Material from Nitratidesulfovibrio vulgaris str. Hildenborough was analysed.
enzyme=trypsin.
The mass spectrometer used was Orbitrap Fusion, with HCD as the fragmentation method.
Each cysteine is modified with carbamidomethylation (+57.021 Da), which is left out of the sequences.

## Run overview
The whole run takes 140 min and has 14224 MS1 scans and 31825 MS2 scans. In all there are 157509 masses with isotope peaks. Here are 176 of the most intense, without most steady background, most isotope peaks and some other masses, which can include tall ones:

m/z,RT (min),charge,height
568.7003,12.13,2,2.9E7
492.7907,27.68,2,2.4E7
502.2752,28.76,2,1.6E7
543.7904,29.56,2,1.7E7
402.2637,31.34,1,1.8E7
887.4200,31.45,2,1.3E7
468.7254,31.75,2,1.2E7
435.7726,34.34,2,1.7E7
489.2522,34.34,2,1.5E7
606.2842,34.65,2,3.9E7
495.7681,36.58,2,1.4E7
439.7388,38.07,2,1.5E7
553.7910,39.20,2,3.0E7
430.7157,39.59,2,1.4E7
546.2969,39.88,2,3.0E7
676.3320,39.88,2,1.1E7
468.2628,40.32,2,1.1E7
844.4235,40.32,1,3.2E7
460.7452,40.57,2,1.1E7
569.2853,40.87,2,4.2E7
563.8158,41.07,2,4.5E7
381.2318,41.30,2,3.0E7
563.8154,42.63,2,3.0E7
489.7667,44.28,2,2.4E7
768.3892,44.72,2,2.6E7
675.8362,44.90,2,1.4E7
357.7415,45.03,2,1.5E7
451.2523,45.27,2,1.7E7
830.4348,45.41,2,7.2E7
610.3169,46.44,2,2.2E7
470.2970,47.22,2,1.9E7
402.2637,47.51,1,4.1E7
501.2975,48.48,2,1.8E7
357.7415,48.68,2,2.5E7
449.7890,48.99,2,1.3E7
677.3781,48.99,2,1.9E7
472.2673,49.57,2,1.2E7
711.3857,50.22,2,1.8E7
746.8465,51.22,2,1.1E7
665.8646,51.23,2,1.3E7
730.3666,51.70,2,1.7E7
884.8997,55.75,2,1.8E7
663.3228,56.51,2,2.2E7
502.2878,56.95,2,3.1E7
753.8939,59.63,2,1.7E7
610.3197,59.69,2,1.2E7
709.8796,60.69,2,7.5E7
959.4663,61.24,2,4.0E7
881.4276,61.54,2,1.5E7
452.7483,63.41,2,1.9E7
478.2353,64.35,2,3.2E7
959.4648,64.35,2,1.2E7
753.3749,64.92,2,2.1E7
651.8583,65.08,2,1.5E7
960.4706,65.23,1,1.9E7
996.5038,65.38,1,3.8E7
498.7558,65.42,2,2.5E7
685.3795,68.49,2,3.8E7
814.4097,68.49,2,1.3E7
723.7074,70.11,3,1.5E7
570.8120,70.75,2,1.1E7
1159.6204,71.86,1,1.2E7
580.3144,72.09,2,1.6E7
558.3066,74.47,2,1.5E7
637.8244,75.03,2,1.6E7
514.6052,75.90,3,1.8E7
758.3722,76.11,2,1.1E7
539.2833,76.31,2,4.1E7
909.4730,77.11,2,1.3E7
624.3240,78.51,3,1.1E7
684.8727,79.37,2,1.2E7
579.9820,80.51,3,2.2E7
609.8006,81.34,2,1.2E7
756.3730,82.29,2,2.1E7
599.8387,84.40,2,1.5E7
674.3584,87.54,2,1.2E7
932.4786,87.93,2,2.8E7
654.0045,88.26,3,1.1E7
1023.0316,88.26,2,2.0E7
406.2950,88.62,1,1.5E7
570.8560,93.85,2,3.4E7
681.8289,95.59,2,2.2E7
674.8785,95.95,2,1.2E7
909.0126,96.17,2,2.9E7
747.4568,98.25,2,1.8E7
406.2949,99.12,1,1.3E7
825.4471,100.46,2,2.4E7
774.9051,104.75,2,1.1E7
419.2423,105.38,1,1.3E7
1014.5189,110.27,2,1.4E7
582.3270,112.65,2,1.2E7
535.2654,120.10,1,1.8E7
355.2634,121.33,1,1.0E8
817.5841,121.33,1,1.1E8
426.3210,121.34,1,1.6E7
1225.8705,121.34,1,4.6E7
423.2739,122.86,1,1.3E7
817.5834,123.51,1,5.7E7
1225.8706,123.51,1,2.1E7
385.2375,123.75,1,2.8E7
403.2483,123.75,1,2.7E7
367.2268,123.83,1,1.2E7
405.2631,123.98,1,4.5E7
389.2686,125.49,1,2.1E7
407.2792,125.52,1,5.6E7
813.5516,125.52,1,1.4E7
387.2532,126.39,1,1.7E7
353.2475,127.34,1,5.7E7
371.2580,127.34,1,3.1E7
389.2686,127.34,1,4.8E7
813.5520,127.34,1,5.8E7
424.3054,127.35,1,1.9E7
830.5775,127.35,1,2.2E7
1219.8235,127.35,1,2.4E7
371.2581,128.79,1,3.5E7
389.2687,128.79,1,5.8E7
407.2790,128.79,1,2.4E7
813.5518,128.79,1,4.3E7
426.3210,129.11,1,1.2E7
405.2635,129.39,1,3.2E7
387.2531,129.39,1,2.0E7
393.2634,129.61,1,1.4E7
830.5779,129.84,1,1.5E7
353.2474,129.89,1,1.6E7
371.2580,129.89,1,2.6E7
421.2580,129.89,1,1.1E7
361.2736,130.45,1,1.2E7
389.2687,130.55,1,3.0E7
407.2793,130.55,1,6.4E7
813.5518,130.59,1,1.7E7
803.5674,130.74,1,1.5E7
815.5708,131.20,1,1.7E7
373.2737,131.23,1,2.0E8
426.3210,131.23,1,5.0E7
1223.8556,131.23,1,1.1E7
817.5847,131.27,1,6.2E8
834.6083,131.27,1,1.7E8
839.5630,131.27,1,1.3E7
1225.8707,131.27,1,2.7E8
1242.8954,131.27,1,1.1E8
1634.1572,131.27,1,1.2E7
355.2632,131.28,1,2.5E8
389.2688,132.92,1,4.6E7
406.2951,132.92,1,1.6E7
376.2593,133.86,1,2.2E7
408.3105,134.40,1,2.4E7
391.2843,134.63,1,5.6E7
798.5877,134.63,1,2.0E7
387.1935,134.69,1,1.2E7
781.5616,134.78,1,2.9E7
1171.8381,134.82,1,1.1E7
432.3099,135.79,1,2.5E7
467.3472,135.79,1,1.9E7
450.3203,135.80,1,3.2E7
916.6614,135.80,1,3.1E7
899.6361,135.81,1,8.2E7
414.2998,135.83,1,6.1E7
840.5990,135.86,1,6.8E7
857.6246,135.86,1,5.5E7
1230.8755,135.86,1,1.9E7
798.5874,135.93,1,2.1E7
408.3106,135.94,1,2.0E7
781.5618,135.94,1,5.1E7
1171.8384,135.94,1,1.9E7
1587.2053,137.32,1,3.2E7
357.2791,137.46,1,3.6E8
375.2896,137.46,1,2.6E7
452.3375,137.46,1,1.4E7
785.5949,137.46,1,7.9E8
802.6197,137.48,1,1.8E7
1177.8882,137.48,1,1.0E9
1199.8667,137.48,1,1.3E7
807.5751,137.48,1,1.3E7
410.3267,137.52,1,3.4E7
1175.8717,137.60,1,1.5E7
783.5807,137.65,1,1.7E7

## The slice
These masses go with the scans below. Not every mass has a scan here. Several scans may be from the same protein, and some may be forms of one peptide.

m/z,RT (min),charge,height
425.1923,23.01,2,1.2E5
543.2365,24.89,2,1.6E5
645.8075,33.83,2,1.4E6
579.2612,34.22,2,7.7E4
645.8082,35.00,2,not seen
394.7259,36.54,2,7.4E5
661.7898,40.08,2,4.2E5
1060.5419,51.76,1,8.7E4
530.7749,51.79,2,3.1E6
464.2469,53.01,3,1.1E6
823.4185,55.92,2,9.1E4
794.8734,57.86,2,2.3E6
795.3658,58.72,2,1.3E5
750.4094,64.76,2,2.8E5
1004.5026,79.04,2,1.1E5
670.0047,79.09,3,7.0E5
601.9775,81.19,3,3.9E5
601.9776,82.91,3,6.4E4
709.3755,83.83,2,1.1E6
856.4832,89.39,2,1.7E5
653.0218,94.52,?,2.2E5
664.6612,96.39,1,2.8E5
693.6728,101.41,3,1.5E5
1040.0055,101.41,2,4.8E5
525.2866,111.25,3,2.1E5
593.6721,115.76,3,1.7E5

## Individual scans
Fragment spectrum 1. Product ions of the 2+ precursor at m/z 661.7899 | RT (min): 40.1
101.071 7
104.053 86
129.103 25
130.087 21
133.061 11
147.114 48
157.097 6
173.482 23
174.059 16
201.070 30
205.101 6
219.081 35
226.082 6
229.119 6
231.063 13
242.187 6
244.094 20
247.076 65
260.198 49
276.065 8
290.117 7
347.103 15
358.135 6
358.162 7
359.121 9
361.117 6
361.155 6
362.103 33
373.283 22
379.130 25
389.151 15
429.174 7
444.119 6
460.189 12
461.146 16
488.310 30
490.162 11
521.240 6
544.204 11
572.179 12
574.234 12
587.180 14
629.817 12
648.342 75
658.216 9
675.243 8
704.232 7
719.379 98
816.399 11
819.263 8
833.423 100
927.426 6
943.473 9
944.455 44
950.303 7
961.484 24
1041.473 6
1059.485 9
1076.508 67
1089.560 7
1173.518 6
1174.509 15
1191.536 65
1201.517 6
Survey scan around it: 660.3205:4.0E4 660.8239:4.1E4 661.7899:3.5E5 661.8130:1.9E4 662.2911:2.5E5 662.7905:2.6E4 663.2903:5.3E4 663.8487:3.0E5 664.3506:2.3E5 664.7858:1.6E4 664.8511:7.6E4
Fragment ions: 101.07 is imm. Q; 104.05 is imm. M; 129.10 is y(1)-H2O; 130.09 is y(1)-NH3; 147.11 is y(1); 219.08 is a(2); 229.12 is DI internal; 231.06 is DD internal; 242.19 is y(2)-H2O; 244.09 is DQ internal; 247.08 is b(2); 260.20 is y(2); 276.07 is CD internal; 347.10 is ACD internal; 358.14 is DQN internal; 359.12 is DDQ internal; 362.10 is b(3); 373.28 is y(3); 389.15 is CDI internal; 429.17 is DQNA internal; 460.19 is ACDI internal; 461.15 is NACD internal; 488.31 is y(4); 490.16 is b(4); 587.18 is b(5)-NH3; 648.34 is y(5); 658.22 is b(6)-NH3; 675.24 is b(6); 719.38 is y(6); 816.40 is y(7)-NH3; 833.42 is y(7); 943.47 is y(8)-H2O; 944.46 is y(8)-NH3; 950.30 is b(8); 961.48 is y(8); 1059.49 is y(9)-NH3; 1076.51 is y(9); 1173.52 is y(10)-H2O; 1174.51 is y(10)-NH3; 1191.54 is y(10)
Putative IDs:
  MDDQNACDILK (confidence 0.99)

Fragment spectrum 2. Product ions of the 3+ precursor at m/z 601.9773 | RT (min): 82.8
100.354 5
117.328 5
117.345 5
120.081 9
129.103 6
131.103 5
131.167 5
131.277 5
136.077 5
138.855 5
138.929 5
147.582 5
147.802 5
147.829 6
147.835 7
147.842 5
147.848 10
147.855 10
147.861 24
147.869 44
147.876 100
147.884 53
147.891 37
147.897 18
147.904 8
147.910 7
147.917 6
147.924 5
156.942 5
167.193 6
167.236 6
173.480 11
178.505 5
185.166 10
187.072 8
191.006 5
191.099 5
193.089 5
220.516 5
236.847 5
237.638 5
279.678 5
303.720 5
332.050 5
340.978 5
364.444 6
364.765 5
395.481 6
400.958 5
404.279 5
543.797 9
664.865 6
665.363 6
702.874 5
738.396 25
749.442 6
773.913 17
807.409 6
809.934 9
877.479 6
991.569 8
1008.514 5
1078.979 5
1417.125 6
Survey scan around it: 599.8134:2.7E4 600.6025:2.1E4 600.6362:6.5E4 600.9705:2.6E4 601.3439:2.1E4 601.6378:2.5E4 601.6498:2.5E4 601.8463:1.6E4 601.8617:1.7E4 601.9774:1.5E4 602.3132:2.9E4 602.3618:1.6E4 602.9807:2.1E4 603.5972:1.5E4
Fragment ions: 120.08 is imm. F; 187.07 is b(2); 543.80 is y(9) 2+; 664.87 is y(11) 2+; 665.36 is y(11) 2+ isotope; 738.40 is y(12) 2+; 773.91 is y(13) 2+
Putative IDs:
  ADAAFELGLQRPCVTR (confidence 0.90)

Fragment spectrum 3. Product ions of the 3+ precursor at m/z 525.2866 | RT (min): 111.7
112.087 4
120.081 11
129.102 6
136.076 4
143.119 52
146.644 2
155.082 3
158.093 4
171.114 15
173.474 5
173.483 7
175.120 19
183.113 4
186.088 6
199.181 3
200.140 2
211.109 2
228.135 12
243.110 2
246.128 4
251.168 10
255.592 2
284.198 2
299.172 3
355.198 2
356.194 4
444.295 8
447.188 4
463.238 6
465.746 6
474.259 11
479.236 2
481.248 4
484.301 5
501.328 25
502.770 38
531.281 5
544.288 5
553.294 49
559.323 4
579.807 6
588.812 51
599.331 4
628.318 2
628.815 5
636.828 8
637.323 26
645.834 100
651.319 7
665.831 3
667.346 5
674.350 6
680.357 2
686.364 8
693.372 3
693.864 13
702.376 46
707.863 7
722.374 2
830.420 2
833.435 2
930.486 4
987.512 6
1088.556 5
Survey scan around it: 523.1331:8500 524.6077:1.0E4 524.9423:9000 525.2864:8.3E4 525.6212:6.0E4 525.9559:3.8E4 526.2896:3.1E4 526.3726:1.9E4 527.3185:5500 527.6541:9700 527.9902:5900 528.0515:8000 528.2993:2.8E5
Fragment ions: 112.09 is imm. R-NH3; 120.08 is imm. F; 143.12 is a(2); 155.08 is GP internal; 158.09 is y(1)-NH3; 171.11 is b(2); 175.12 is y(1); 186.09 is NA internal; 200.14 is IN-CO internal; 228.14 is IN internal; 251.17 is y(4) 2+; 284.20 is b(3); 299.17 is INA internal; 447.19 is PFSD internal; 465.75 is y(8)-NH3 2+; 474.26 is y(8) 2+; 484.30 is y(4)-NH3; 501.33 is y(4); 502.77 is y(9) 2+; 544.29 is y(10)-H2O 2+; 553.29 is y(10) 2+; 579.81 is y(11)-H2O 2+; 588.81 is y(11) 2+; 599.33 is y(5)-NH3; 636.83 is y(12)-H2O 2+; 637.32 is y(12)-NH3 2+; 645.83 is y(12) 2+; 686.36 is y(6)-NH3; 693.37 is y(13)-H2O 2+; 693.86 is y(13)-NH3 2+; 702.38 is y(13) 2+; 833.44 is y(7)-NH3; 930.49 is y(8)-NH3; 987.51 is y(9)-NH3; 1088.56 is y(10)-NH3
Putative IDs:
  GIINATGPFSDGLRR (confidence 0.99)

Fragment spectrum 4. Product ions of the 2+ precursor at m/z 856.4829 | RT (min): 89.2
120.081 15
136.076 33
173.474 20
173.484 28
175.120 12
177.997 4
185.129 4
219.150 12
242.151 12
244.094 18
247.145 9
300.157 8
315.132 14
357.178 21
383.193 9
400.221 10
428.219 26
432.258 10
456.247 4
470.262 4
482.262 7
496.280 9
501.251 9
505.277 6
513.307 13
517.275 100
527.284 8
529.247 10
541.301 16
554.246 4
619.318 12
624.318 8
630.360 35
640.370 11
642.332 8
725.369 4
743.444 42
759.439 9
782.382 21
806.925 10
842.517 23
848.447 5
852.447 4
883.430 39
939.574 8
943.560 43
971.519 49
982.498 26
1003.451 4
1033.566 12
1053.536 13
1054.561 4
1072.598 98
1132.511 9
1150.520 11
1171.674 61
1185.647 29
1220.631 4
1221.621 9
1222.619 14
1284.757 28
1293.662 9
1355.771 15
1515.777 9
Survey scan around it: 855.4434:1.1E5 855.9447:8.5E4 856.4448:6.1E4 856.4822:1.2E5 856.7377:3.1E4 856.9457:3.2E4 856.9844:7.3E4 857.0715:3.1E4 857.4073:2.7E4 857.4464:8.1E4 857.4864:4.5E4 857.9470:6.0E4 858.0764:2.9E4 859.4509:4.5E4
Fragment ions: 175.12 is y(1); 185.13 is b(2); 242.15 is GAL internal; 244.09 is ADG internal; 300.16 is b(3); 315.13 is ADGA internal; 357.18 is b(4); 400.22 is a(5); 428.22 is b(5); 513.31 is a(6); 517.28 is y(5); 541.30 is b(6); 630.36 is y(6); 640.37 is b(7); 743.44 is y(7); 842.52 is y(8); 852.45 is b(9)-H2O; 943.56 is y(9); 1072.60 is y(10); 1171.67 is y(11); 1284.76 is y(12)
Putative IDs:
  LADGALVETVLIPSASR (confidence 0.99)
Probable second peptide in the scan: YLSAHEQSSFYTTAVTYNTQTR [z=3] - 505.28 is y(4); 619.32 is y(5); 782.38 is y(6); 883.43 is y(7); 982.50 is y(8); 1003.45 is b(9); 1053.54 is y(9); 1150.52 is b(10)

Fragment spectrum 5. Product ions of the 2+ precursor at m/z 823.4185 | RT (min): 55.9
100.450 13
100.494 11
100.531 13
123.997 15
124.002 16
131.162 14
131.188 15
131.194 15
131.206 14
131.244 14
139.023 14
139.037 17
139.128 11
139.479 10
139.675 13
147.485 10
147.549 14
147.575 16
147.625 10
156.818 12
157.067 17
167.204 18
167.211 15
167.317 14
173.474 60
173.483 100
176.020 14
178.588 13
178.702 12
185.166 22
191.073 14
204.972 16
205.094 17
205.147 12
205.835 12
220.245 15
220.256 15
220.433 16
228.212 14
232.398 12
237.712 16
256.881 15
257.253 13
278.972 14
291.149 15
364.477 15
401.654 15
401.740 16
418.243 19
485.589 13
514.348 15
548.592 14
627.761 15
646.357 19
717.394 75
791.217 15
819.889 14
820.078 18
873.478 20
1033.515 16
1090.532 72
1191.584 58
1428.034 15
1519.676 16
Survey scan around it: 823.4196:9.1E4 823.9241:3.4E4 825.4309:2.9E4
Fragment ions: 185.17 is a(2); 418.24 is y(4); 646.36 is y(6); 717.39 is y(7); 873.48 is y(9); 1033.52 is y(10); 1090.53 is y(11); 1191.58 is y(12)
Putative IDs:
  IVGGGATGCGVALDAATR (confidence 0.90)

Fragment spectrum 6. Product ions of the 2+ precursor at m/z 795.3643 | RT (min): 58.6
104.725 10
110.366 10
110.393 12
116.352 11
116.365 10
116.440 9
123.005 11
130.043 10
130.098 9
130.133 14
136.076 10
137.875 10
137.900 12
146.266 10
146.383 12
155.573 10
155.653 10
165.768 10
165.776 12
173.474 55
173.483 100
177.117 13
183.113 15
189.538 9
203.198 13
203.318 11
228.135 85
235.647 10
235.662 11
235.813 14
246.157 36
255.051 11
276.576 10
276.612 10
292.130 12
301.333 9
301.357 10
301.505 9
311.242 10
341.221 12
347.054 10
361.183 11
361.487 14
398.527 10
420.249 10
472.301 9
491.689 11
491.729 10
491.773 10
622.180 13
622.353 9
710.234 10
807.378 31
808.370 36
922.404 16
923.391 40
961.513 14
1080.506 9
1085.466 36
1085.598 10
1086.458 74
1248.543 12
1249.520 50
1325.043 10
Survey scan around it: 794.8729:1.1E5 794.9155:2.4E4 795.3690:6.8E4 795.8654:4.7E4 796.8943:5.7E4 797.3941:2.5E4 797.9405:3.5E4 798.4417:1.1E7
Fragment ions: 136.08 is imm. Y; 228.14 is b(3); 246.16 is y(2); 341.22 is b(4); 361.18 is y(3); 808.37 is y(7); 923.39 is y(8); 1086.46 is y(9); 1249.52 is y(10)
Putative IDs:
  GAVLYYDGQFN[Deamidated]DAR (confidence 0.85)
  GAVLYYDGQ[Deamidated]FNDAR (confidence 0.15)

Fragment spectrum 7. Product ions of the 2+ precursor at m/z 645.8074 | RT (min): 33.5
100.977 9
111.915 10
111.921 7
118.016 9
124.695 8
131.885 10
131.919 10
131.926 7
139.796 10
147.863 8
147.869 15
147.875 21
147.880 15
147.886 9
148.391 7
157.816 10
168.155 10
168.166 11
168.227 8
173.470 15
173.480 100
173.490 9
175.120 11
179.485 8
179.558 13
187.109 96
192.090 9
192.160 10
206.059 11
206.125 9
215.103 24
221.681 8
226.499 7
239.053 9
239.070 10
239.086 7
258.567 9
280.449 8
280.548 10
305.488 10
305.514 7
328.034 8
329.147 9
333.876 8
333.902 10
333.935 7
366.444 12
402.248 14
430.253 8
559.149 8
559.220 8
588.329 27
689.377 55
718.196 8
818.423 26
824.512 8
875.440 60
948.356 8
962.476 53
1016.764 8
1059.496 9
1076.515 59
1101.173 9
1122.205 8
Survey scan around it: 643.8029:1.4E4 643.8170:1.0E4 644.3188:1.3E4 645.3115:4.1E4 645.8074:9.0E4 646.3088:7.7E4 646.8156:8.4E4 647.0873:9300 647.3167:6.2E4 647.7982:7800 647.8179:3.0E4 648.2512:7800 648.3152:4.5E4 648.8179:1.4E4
Fragment ions: 175.12 is y(1); 187.11 is a(2); 215.10 is b(2); 329.15 is b(3); 402.25 is y(3); 588.33 is y(4); 689.38 is y(5); 818.42 is y(6); 875.44 is y(7); 962.48 is y(8); 1059.50 is y(9)-NH3; 1076.52 is y(9)
Putative IDs:
  DVNSGETWQVR (confidence 0.99)

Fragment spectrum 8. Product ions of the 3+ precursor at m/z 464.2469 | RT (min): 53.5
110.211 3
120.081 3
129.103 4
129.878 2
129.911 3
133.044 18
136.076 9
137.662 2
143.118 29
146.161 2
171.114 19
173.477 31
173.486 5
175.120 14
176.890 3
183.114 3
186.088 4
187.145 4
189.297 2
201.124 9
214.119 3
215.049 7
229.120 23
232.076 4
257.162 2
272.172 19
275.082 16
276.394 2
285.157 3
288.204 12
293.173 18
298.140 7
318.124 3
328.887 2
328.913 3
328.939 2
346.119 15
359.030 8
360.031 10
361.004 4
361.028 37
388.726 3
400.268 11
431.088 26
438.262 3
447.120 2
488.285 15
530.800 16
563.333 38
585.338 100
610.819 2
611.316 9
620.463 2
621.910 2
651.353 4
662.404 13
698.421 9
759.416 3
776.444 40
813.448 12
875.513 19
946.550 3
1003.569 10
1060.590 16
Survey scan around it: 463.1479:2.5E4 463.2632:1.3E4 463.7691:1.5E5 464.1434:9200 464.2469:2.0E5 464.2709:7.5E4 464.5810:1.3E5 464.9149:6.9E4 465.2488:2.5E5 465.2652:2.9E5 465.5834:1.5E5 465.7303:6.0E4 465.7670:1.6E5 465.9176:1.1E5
Fragment ions: no ion series assigned
Putative IDs: no confident match

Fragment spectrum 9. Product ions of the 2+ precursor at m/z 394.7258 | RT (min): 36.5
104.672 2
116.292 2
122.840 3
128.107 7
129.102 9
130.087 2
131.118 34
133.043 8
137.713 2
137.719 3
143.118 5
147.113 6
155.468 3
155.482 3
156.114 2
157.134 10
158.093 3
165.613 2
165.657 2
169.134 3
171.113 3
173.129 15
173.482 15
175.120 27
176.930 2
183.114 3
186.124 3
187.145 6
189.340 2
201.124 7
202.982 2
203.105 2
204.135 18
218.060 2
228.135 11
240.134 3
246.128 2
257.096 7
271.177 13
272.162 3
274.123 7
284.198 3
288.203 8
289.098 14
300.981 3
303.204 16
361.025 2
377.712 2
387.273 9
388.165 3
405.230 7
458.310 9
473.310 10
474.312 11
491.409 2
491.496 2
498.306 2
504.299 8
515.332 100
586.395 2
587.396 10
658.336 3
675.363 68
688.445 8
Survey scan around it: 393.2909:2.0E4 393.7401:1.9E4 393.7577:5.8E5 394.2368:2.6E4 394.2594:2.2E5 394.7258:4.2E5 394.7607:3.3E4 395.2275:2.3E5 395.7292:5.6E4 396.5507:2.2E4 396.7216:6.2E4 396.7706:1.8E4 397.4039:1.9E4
Fragment ions: 133.04 is imm. C(cam); 143.12 is AV-CO internal; 158.09 is y(1)-NH3; 171.11 is AV internal; 175.12 is y(1); 218.06 is CG internal; 228.14 is GAV internal; 246.13 is a(2); 271.18 is y(2)-NH3; 274.12 is b(2); 284.20 is AVL internal; 288.20 is y(2); 289.10 is CGA internal; 387.27 is y(3); 388.17 is CGAV internal; 458.31 is y(4); 498.31 is y(5)-NH3; 515.33 is y(5); 658.34 is y(6)-NH3; 675.36 is y(6)
Putative IDs:
  LCGAVLR (confidence 0.99)

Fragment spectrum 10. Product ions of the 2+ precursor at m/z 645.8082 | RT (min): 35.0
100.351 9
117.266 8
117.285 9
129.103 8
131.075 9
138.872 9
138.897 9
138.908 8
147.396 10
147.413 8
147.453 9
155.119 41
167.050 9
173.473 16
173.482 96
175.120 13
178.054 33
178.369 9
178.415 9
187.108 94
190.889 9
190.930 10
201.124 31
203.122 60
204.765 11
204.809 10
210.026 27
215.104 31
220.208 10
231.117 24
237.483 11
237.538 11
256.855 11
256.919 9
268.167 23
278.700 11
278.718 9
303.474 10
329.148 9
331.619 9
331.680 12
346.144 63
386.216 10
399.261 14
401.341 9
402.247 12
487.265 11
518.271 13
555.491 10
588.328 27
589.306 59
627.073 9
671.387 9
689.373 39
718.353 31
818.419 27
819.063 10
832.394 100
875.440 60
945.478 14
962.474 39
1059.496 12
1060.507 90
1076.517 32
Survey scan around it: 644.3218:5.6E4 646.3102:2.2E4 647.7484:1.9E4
The same precursor as scan 7, but 2 min later. Shared peaks include scan 7's y(1), y(3), y(4), y(5), y(6), y(7), y(8) and y(9).
Fragment ions: 175.12 is y(1); 187.11 is a(2); 215.10 is b(2); 329.15 is b(3); 402.25 is y(3); 588.33 is y(4); 689.37 is y(5); 818.42 is y(6); 875.44 is y(7); 962.47 is y(8); 1059.50 is y(9)-NH3; 1076.52 is y(9)
Putative IDs:
  DVNSGETWQVR (confidence 0.99)

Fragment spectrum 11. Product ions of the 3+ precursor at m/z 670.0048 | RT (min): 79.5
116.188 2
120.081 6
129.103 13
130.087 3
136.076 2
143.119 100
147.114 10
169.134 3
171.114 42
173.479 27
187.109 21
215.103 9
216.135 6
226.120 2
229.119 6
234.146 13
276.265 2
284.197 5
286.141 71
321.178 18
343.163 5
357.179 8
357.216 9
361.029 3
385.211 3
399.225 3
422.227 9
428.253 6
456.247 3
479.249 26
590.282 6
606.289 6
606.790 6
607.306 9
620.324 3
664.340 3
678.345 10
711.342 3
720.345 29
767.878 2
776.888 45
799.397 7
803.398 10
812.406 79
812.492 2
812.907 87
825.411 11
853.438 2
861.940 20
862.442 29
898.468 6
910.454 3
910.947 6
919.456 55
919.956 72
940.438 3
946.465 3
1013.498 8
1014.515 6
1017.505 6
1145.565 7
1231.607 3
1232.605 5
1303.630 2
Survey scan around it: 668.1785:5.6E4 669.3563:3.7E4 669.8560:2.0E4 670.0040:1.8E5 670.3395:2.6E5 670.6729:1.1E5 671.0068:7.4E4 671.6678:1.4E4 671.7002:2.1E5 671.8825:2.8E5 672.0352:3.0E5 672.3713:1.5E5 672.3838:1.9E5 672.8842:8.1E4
Fragment ions: 120.08 is imm. F; 129.10 is y(1)-H2O; 130.09 is y(1)-NH3; 143.12 is a(2); 147.11 is y(1); 171.11 is b(2); 187.11 is DV-CO internal; 215.10 is DV internal; 216.14 is y(2)-H2O; 229.12 is LD internal; 234.15 is y(2); 284.20 is VAL internal; 286.14 is b(3); 321.18 is y(3); 357.22 is a(4); 385.21 is b(4); 399.23 is LDVA internal; 422.23 is y(4); 428.25 is a(5); 456.25 is b(5); 479.25 is y(5); 590.28 is y(6)-NH3; 606.29 is y(11) 2+; 606.79 is y(11) 2+ isotope; 607.31 is y(6); 678.35 is y(7); 711.34 is y(13)-H2O 2+; 720.35 is y(13) 2+; 767.88 is y(14)-H2O 2+; 776.89 is y(14) 2+; 803.40 is y(15)-H2O 2+; 812.41 is y(15) 2+; 812.91 is y(15) 2+ isotope; 825.41 is y(8); 861.94 is y(16) 2+; 862.44 is y(16) 2+ isotope; 910.45 is y(17)-H2O 2+; 910.95 is y(17)-NH3 2+; 919.46 is y(17) 2+; 919.96 is y(17) 2+ isotope; 940.44 is y(9)
Putative IDs:
  GLDVALVERDDFAQGTSSK (confidence 0.99)

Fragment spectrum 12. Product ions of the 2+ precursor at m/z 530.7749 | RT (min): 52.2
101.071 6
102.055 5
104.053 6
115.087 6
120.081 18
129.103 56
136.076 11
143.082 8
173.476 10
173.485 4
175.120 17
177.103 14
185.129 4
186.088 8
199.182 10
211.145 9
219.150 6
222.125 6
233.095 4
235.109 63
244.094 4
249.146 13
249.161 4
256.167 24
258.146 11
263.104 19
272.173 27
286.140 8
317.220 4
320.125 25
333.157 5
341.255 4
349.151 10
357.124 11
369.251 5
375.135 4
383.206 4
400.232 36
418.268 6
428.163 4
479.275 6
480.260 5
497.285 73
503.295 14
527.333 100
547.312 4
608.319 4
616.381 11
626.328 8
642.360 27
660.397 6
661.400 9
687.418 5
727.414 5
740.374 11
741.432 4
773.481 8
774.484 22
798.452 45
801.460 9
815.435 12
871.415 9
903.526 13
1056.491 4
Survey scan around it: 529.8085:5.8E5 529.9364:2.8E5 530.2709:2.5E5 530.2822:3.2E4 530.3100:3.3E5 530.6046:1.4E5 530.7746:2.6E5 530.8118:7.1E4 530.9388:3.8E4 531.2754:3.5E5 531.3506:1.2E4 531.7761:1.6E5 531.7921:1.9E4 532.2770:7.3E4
Fragment ions: 120.08 is imm. F; 175.12 is y(1); 235.11 is a(2); 263.10 is b(2); 320.13 is b(3); 527.33 is y(5); 642.36 is y(6); 741.43 is y(7); 798.45 is y(8)
Putative IDs:
  DFGVDPALAR (confidence 0.99)
Probable second peptide in the scan: AALIYGQMNEPPGAR [z=3] - 143.08 is b(2); 256.17 is b(3); 369.25 is b(4); 400.23 is y(4); 497.29 is y(5); 626.33 is y(6); 740.37 is y(7); 871.42 is y(8); 1056.49 is y(10)

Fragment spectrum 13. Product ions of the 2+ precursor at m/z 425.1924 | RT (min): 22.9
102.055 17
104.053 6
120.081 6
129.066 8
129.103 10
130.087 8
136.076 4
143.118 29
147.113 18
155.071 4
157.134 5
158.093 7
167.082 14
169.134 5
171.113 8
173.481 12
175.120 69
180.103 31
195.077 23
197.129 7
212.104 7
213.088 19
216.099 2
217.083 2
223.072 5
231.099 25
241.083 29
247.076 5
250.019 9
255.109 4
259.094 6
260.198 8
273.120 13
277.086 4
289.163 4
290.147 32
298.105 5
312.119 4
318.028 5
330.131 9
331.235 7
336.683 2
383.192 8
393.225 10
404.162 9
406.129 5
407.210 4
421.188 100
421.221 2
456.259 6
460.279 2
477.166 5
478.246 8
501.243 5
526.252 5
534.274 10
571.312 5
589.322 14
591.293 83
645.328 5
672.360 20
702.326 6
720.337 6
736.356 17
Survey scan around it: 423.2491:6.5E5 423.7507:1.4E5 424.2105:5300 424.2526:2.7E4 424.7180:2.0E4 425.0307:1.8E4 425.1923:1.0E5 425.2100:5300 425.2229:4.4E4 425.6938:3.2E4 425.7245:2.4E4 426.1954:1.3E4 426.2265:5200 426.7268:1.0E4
Fragment ions: 102.06 is a(1); 104.05 is imm. M; 143.12 is GL-CO internal; 158.09 is y(1)-NH3; 171.11 is GL internal; 175.12 is y(1); 231.10 is a(2); 241.08 is b(2)-H2O; 247.08 is MD internal; 259.09 is b(2); 273.12 is y(2)-NH3; 290.15 is y(2); 298.11 is b(3)-H2O; 404.16 is y(3)-NH3; 421.19 is y(3); 534.27 is y(4); 591.29 is y(5); 702.33 is y(6)-H2O; 720.34 is y(6)
Putative IDs:
  EEGLMDR (confidence 0.99)

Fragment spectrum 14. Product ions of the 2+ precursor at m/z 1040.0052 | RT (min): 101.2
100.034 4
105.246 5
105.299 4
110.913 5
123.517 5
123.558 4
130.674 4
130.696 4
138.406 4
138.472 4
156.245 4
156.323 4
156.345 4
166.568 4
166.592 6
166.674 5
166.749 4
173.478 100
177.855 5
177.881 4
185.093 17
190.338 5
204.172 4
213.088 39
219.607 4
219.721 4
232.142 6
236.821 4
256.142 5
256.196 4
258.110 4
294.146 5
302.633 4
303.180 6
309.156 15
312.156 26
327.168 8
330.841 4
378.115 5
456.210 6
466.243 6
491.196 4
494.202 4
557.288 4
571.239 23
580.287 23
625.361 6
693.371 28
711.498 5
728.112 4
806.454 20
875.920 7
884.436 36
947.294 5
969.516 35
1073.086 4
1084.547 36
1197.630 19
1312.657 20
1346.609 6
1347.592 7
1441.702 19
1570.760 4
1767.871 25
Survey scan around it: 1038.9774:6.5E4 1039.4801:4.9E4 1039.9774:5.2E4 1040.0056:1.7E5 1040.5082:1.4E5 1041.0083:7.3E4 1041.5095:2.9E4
Fragment ions: 185.09 is a(2); 213.09 is b(2); 232.14 is y(2); 258.11 is QE internal; 294.15 is b(3)-H2O; 303.18 is y(3); 309.16 is PTQ-H2O internal; 312.16 is b(3); 327.17 is PTQ internal; 456.21 is PTQE internal; 466.24 is y(4); 571.24 is PTQED internal; 580.29 is y(5); 693.37 is y(6); 806.45 is y(7); 875.92 is y(15)-NH3 2+; 884.44 is y(15) 2+; 969.52 is y(8); 1084.55 is y(9); 1197.63 is y(10); 1312.66 is y(11); 1441.70 is y(12); 1767.87 is y(15)
Putative IDs:
  DPVPTQEDIDYLLNYAGR (confidence 0.99)

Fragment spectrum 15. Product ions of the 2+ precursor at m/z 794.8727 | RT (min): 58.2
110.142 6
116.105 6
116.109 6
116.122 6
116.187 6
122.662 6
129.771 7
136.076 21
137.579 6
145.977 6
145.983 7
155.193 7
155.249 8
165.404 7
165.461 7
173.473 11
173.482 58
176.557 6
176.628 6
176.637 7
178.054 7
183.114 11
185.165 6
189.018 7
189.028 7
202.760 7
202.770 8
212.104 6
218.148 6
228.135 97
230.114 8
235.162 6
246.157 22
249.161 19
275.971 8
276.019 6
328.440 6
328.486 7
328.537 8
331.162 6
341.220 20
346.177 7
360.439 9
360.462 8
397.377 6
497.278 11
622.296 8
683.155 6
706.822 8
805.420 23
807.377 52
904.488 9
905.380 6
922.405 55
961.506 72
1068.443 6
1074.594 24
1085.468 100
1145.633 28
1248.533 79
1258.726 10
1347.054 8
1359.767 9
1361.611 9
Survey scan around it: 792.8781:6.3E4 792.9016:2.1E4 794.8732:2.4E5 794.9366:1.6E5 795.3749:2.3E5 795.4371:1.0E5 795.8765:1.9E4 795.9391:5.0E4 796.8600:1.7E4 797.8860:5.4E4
Compared with scan 6, the neutral mass is about 0.98 Da lighter. Recurring here: that scan's b(3), b(4) and y(2). Moved by the same mass: that scan's y(7) to 807.38, y(8) to 922.41, y(9) to 1085.47, y(10) to 1248.53.
Fragment ions: 136.08 is imm. Y; 228.14 is b(3); 246.16 is y(2); 341.22 is b(4); 622.30 is y(5); 807.38 is y(7); 905.38 is y(8)-NH3; 922.41 is y(8); 1068.44 is y(9)-NH3; 1085.47 is y(9); 1248.53 is y(10); 1361.61 is y(11)
Putative IDs:
  GAVLYYDGQFNDAR (confidence 0.99)

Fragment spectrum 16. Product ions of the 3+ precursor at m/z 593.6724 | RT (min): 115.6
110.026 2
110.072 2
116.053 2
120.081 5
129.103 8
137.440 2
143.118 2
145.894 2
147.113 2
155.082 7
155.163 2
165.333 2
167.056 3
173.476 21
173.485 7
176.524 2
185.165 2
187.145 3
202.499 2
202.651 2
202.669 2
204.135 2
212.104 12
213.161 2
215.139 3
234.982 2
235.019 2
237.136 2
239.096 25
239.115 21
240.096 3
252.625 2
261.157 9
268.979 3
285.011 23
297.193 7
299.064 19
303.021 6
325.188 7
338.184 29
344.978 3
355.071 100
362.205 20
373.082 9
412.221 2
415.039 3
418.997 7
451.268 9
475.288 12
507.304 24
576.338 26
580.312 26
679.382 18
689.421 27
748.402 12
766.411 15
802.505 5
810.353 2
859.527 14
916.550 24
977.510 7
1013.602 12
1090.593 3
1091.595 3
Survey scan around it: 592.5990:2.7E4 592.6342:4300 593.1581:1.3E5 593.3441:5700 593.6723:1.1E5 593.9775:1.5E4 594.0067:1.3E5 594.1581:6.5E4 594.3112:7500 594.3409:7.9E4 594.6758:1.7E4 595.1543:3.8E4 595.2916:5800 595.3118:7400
Fragment ions: 110.07 is imm. H; 129.10 is y(1)-H2O; 147.11 is y(1); 155.08 is PG internal; 185.17 is VI-CO internal; 187.15 is LT-CO internal; 204.14 is y(2); 212.10 is PGG internal; 213.16 is VI internal; 215.14 is LT internal; 237.14 is HV internal; 239.12 is b(2); 261.16 is y(3); 325.19 is PGGL internal; 338.18 is b(3); 362.21 is y(4); 451.27 is b(4); 475.29 is y(5); 507.30 is y(11) 2+; 576.34 is y(6); 580.31 is b(5); 679.38 is b(6); 689.42 is y(7); 748.40 is b(7)-H2O; 766.41 is b(7); 802.51 is y(8); 859.53 is y(9); 916.55 is y(10); 977.51 is b(10); 1013.60 is y(11); 1090.59 is b(11); 1091.60 is b(11) isotope
Putative IDs:
  THVIEVSPGGLLTITGGK (confidence 0.99)

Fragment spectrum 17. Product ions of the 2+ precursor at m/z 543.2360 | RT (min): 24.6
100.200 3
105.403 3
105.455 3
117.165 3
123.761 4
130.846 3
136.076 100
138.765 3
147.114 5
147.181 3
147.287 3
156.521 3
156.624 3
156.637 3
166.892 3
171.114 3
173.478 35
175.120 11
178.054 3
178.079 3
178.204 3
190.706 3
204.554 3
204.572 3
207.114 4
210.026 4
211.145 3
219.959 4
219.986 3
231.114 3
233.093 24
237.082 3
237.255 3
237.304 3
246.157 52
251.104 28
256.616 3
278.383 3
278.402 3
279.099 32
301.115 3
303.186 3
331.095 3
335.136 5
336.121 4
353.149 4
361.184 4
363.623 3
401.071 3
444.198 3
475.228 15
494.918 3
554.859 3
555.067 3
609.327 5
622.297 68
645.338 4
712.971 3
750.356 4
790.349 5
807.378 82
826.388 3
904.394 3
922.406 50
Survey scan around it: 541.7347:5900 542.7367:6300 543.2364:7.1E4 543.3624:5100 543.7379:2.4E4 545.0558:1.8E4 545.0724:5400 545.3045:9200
Relative to scan 15, this peptide measures about 503.27 Da lighter. Shared peaks include that scan's y(2), y(5), y(7) and y(8).
Fragment ions: 136.08 is imm. Y; 175.12 is y(1); 246.16 is y(2); 251.10 is a(2); 279.10 is b(2); 301.12 is DGQ internal; 336.12 is b(3); 361.18 is y(3); 475.23 is y(4); 622.30 is y(5); 750.36 is y(6); 790.35 is y(7)-NH3; 807.38 is y(7); 904.39 is y(8)-H2O; 922.41 is y(8)
Putative IDs:
  YDGQFNDAR (confidence 0.99)

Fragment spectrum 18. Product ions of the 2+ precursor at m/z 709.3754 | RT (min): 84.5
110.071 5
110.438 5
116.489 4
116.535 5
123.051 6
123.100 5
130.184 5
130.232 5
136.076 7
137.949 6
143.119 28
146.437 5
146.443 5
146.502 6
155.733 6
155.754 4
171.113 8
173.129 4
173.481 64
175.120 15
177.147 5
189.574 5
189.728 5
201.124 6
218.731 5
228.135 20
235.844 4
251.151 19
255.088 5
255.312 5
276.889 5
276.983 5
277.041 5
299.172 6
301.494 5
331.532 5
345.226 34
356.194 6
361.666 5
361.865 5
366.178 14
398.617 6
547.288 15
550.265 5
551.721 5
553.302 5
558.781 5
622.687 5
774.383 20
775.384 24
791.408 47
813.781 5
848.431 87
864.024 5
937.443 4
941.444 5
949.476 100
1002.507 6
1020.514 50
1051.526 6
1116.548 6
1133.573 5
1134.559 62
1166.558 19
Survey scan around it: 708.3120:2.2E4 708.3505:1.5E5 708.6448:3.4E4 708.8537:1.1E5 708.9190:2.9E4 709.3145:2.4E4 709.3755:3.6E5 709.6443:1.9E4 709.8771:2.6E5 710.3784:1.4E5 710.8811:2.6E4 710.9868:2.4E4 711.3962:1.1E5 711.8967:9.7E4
Relative to scan 3, this peptide measures about 156.10 Da lighter. Shared peaks include that scan's b(2) and y(1). Moved by the same mass: scan 3's y(4) to 345.23 (y(3) here).
Fragment ions: 143.12 is a(2); 171.11 is b(2); 175.12 is y(1); 228.14 is IN internal; 299.17 is INA internal; 345.23 is y(3); 547.29 is y(5); 553.30 is b(6)-NH3; 558.78 is y(11)-H2O 2+; 774.38 is y(7)-NH3; 791.41 is y(7); 848.43 is y(8); 949.48 is y(9); 1002.51 is y(10)-H2O; 1020.51 is y(10); 1116.55 is y(11)-H2O; 1134.56 is y(11)
Putative IDs:
  GIINATGPFSDGLR (confidence 0.99)

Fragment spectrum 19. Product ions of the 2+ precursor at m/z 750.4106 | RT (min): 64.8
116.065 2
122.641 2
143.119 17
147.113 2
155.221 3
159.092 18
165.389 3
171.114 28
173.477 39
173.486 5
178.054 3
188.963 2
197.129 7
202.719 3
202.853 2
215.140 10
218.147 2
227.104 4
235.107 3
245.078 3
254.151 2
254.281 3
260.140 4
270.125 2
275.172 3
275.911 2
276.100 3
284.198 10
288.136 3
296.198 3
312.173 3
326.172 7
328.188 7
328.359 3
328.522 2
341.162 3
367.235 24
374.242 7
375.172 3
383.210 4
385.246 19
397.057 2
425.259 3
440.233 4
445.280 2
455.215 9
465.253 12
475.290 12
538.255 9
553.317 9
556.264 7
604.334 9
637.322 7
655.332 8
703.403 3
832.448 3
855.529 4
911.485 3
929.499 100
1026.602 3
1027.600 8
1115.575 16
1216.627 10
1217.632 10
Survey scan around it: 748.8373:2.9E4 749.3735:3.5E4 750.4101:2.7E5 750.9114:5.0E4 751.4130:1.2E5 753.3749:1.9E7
Fragment ions: 143.12 is a(2); 147.11 is y(1); 159.09 is imm. W; 171.11 is b(2); 197.13 is IT-H2O internal; 215.14 is IT internal; 227.10 is PE internal; 260.14 is TW-CO internal; 270.13 is TW-H2O internal; 275.17 is y(2); 284.20 is b(3); 288.14 is TW internal; 326.17 is PEV internal; 367.24 is b(4)-H2O; 374.24 is y(3); 385.25 is b(4); 455.22 is PEVE internal; 465.25 is y(8) 2+; 475.29 is y(4); 553.32 is b(5)-H2O; 556.26 is PEVET internal; 604.33 is y(5); 655.33 is PEVETV internal; 703.40 is y(6); 832.45 is y(7); 911.49 is y(8)-H2O; 929.50 is y(8); 1115.58 is y(9); 1216.63 is y(10); 1217.63 is y(10) isotope
Putative IDs:
  AVITWPEVETVQK (confidence 0.99)

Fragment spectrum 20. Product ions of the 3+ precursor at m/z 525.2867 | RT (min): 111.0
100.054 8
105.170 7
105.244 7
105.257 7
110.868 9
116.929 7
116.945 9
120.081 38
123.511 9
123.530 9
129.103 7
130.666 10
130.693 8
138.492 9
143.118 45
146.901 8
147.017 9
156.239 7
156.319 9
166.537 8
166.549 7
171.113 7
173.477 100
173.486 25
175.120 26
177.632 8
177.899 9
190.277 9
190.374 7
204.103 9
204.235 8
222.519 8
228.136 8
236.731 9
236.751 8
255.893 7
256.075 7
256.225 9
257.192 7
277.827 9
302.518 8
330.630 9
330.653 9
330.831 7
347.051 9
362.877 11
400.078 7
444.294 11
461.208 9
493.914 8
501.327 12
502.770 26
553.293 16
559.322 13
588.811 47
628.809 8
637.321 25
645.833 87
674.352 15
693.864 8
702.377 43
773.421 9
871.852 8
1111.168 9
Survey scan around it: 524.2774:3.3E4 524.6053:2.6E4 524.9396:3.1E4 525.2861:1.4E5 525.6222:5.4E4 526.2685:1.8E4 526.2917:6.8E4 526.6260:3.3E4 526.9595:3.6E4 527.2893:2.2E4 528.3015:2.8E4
Same precursor as scan 3. The peaks in common include scan 3's b(2), y(1), y(4), y(9) 2+, y(10) 2+, y(11) 2+, y(12) 2+ and y(13) 2+.
Fragment ions: 120.08 is imm. F; 143.12 is a(2); 171.11 is b(2); 175.12 is y(1); 228.14 is IN internal; 501.33 is y(4); 502.77 is y(9) 2+; 553.29 is y(10) 2+; 588.81 is y(11) 2+; 637.32 is y(12)-NH3 2+; 645.83 is y(12) 2+; 693.86 is y(13)-NH3 2+; 702.38 is y(13) 2+
Putative IDs:
  GIINATGPFSDGLRR (confidence 0.99)

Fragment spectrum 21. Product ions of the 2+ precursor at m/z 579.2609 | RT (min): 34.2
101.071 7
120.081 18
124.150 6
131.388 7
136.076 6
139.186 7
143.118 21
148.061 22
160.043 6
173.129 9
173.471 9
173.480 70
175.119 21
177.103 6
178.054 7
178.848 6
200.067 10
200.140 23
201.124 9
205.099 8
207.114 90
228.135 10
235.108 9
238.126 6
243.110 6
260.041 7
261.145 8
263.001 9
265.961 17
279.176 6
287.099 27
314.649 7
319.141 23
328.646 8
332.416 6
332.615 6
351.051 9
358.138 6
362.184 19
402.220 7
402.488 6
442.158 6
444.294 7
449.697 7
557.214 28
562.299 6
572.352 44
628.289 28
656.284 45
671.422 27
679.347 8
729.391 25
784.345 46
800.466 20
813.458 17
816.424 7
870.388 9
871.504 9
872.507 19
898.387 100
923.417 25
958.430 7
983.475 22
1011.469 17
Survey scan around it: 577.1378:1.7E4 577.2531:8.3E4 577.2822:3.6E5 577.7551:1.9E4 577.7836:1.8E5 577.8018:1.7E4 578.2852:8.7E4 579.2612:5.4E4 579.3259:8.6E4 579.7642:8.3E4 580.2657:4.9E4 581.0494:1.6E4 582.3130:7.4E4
Fragment ions: no ion series assigned
Putative IDs: unknown

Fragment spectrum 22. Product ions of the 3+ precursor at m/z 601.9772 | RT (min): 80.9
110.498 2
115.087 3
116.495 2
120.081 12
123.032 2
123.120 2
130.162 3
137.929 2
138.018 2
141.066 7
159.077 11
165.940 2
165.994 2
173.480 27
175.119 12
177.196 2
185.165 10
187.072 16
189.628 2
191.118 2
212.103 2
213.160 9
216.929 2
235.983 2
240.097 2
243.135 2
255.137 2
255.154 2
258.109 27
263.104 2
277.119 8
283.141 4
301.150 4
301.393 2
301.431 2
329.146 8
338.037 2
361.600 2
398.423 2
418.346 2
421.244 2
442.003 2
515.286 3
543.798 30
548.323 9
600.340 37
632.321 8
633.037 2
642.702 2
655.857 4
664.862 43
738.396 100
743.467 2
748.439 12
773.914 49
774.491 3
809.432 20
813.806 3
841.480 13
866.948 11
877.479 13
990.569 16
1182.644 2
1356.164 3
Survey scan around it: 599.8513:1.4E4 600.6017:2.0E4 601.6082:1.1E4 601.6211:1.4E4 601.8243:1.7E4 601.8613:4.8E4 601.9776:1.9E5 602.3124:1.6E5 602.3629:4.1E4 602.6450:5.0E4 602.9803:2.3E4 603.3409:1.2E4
The same precursor as scan 2, but 2 min earlier. Recurring here: scan 2's b(2), y(9) 2+, y(11) 2+, y(12) 2+ and y(13) 2+.
Fragment ions: 120.08 is imm. F; 159.08 is a(2); 175.12 is y(1); 187.07 is b(2); 240.10 is b(3)-H2O; 243.14 is EL internal; 258.11 is b(3); 277.12 is FE internal; 301.15 is a(4); 329.15 is b(4); 515.29 is y(8) 2+; 543.80 is y(9) 2+; 600.34 is y(10) 2+; 632.32 is y(5); 655.86 is y(11)-H2O 2+; 664.86 is y(11) 2+; 738.40 is y(12) 2+; 773.91 is y(13) 2+; 809.43 is y(14) 2+; 866.95 is y(15) 2+; 1182.64 is y(10)-NH3
Putative IDs:
  ADAAFELGLQRPCVTR (confidence 0.99)
Probable second peptide in the scan: VLIESLPYLR [z=2] - 213.16 is b(2); 548.32 is y(4); 748.44 is y(6); 877.48 is y(7); 990.57 is y(8)

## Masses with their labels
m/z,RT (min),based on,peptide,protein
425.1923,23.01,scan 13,EEGLMDR,Glycerol-3-phosphate dehydrogenase (Q726H6)
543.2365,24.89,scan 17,YDGQFNDAR,Glycerol-3-phosphate dehydrogenase (Q726H6)
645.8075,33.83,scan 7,DVNSGETWQVR,Glycerol-3-phosphate dehydrogenase (Q726H6)
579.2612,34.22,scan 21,not assigned,-
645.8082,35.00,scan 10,DVNSGETWQVR,Glycerol-3-phosphate dehydrogenase (Q726H6)
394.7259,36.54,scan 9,LCGAVLR,Glycerol-3-phosphate dehydrogenase (Q726H6)
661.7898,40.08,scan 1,MDDQNACDILK,Glycerol-3-phosphate dehydrogenase (Q726H6)
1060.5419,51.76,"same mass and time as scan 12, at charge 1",DFGVDPALAR,Glycerol-3-phosphate dehydrogenase (Q726H6)
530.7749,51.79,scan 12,DFGVDPALAR,Glycerol-3-phosphate dehydrogenase (Q726H6)
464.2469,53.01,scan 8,not assigned,-
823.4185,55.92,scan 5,IVGGGATGCGVALDAATR,Glycerol-3-phosphate dehydrogenase (Q726H6)
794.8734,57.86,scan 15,GAVLYYDGQFNDAR,Glycerol-3-phosphate dehydrogenase (Q726H6)
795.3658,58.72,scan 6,GAVLYYDGQFN[Deamidated]DAR (site uncertain),Glycerol-3-phosphate dehydrogenase (Q726H6)
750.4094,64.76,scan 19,AVITWPEVETVQK,rlmN
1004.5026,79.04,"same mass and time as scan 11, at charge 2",GLDVALVERDDFAQGTSSK,Glycerol-3-phosphate dehydrogenase (Q726H6)
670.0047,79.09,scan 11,GLDVALVERDDFAQGTSSK,Glycerol-3-phosphate dehydrogenase (Q726H6)
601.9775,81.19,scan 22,ADAAFELGLQRPCVTR,Glycerol-3-phosphate dehydrogenase (Q726H6)
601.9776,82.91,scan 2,ADAAFELGLQRPCVTR,Glycerol-3-phosphate dehydrogenase (Q726H6)
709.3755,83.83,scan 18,GIINATGPFSDGLR,Glycerol-3-phosphate dehydrogenase (Q726H6)
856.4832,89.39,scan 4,LADGALVETVLIPSASR,rlmN
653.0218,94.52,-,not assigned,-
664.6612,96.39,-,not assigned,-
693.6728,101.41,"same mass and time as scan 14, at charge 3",DPVPTQEDIDYLLNYAGR,Glycerol-3-phosphate dehydrogenase (Q726H6)
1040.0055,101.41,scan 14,DPVPTQEDIDYLLNYAGR,Glycerol-3-phosphate dehydrogenase (Q726H6)
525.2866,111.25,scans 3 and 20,GIINATGPFSDGLRR,Glycerol-3-phosphate dehydrogenase (Q726H6)
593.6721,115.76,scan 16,THVIEVSPGGLLTITGGK,Glycerol-3-phosphate dehydrogenase (Q726H6)

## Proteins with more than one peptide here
- Scans 1, 2, 3, 5, 6, 7, 9, 10, 11, 12, 13, 14, 15, 16, 17, 18, 20 and 22: 14 peptides of Glycerol-3-phosphate dehydrogenase (DVU_3132, Q726H6). These scans cover residues 20-56, 160-173, 205-222, 225-250, 304-321, 357-374, 389-404, 425-434 and 453-459 of its 546 residues.
- Scans 4 and 19: 2 peptides of Dual-specificity RNA methyltransferase RlmN (rlmN, Q727F1). These scans cover residues 60-72 and 84-100 of its 364 residues.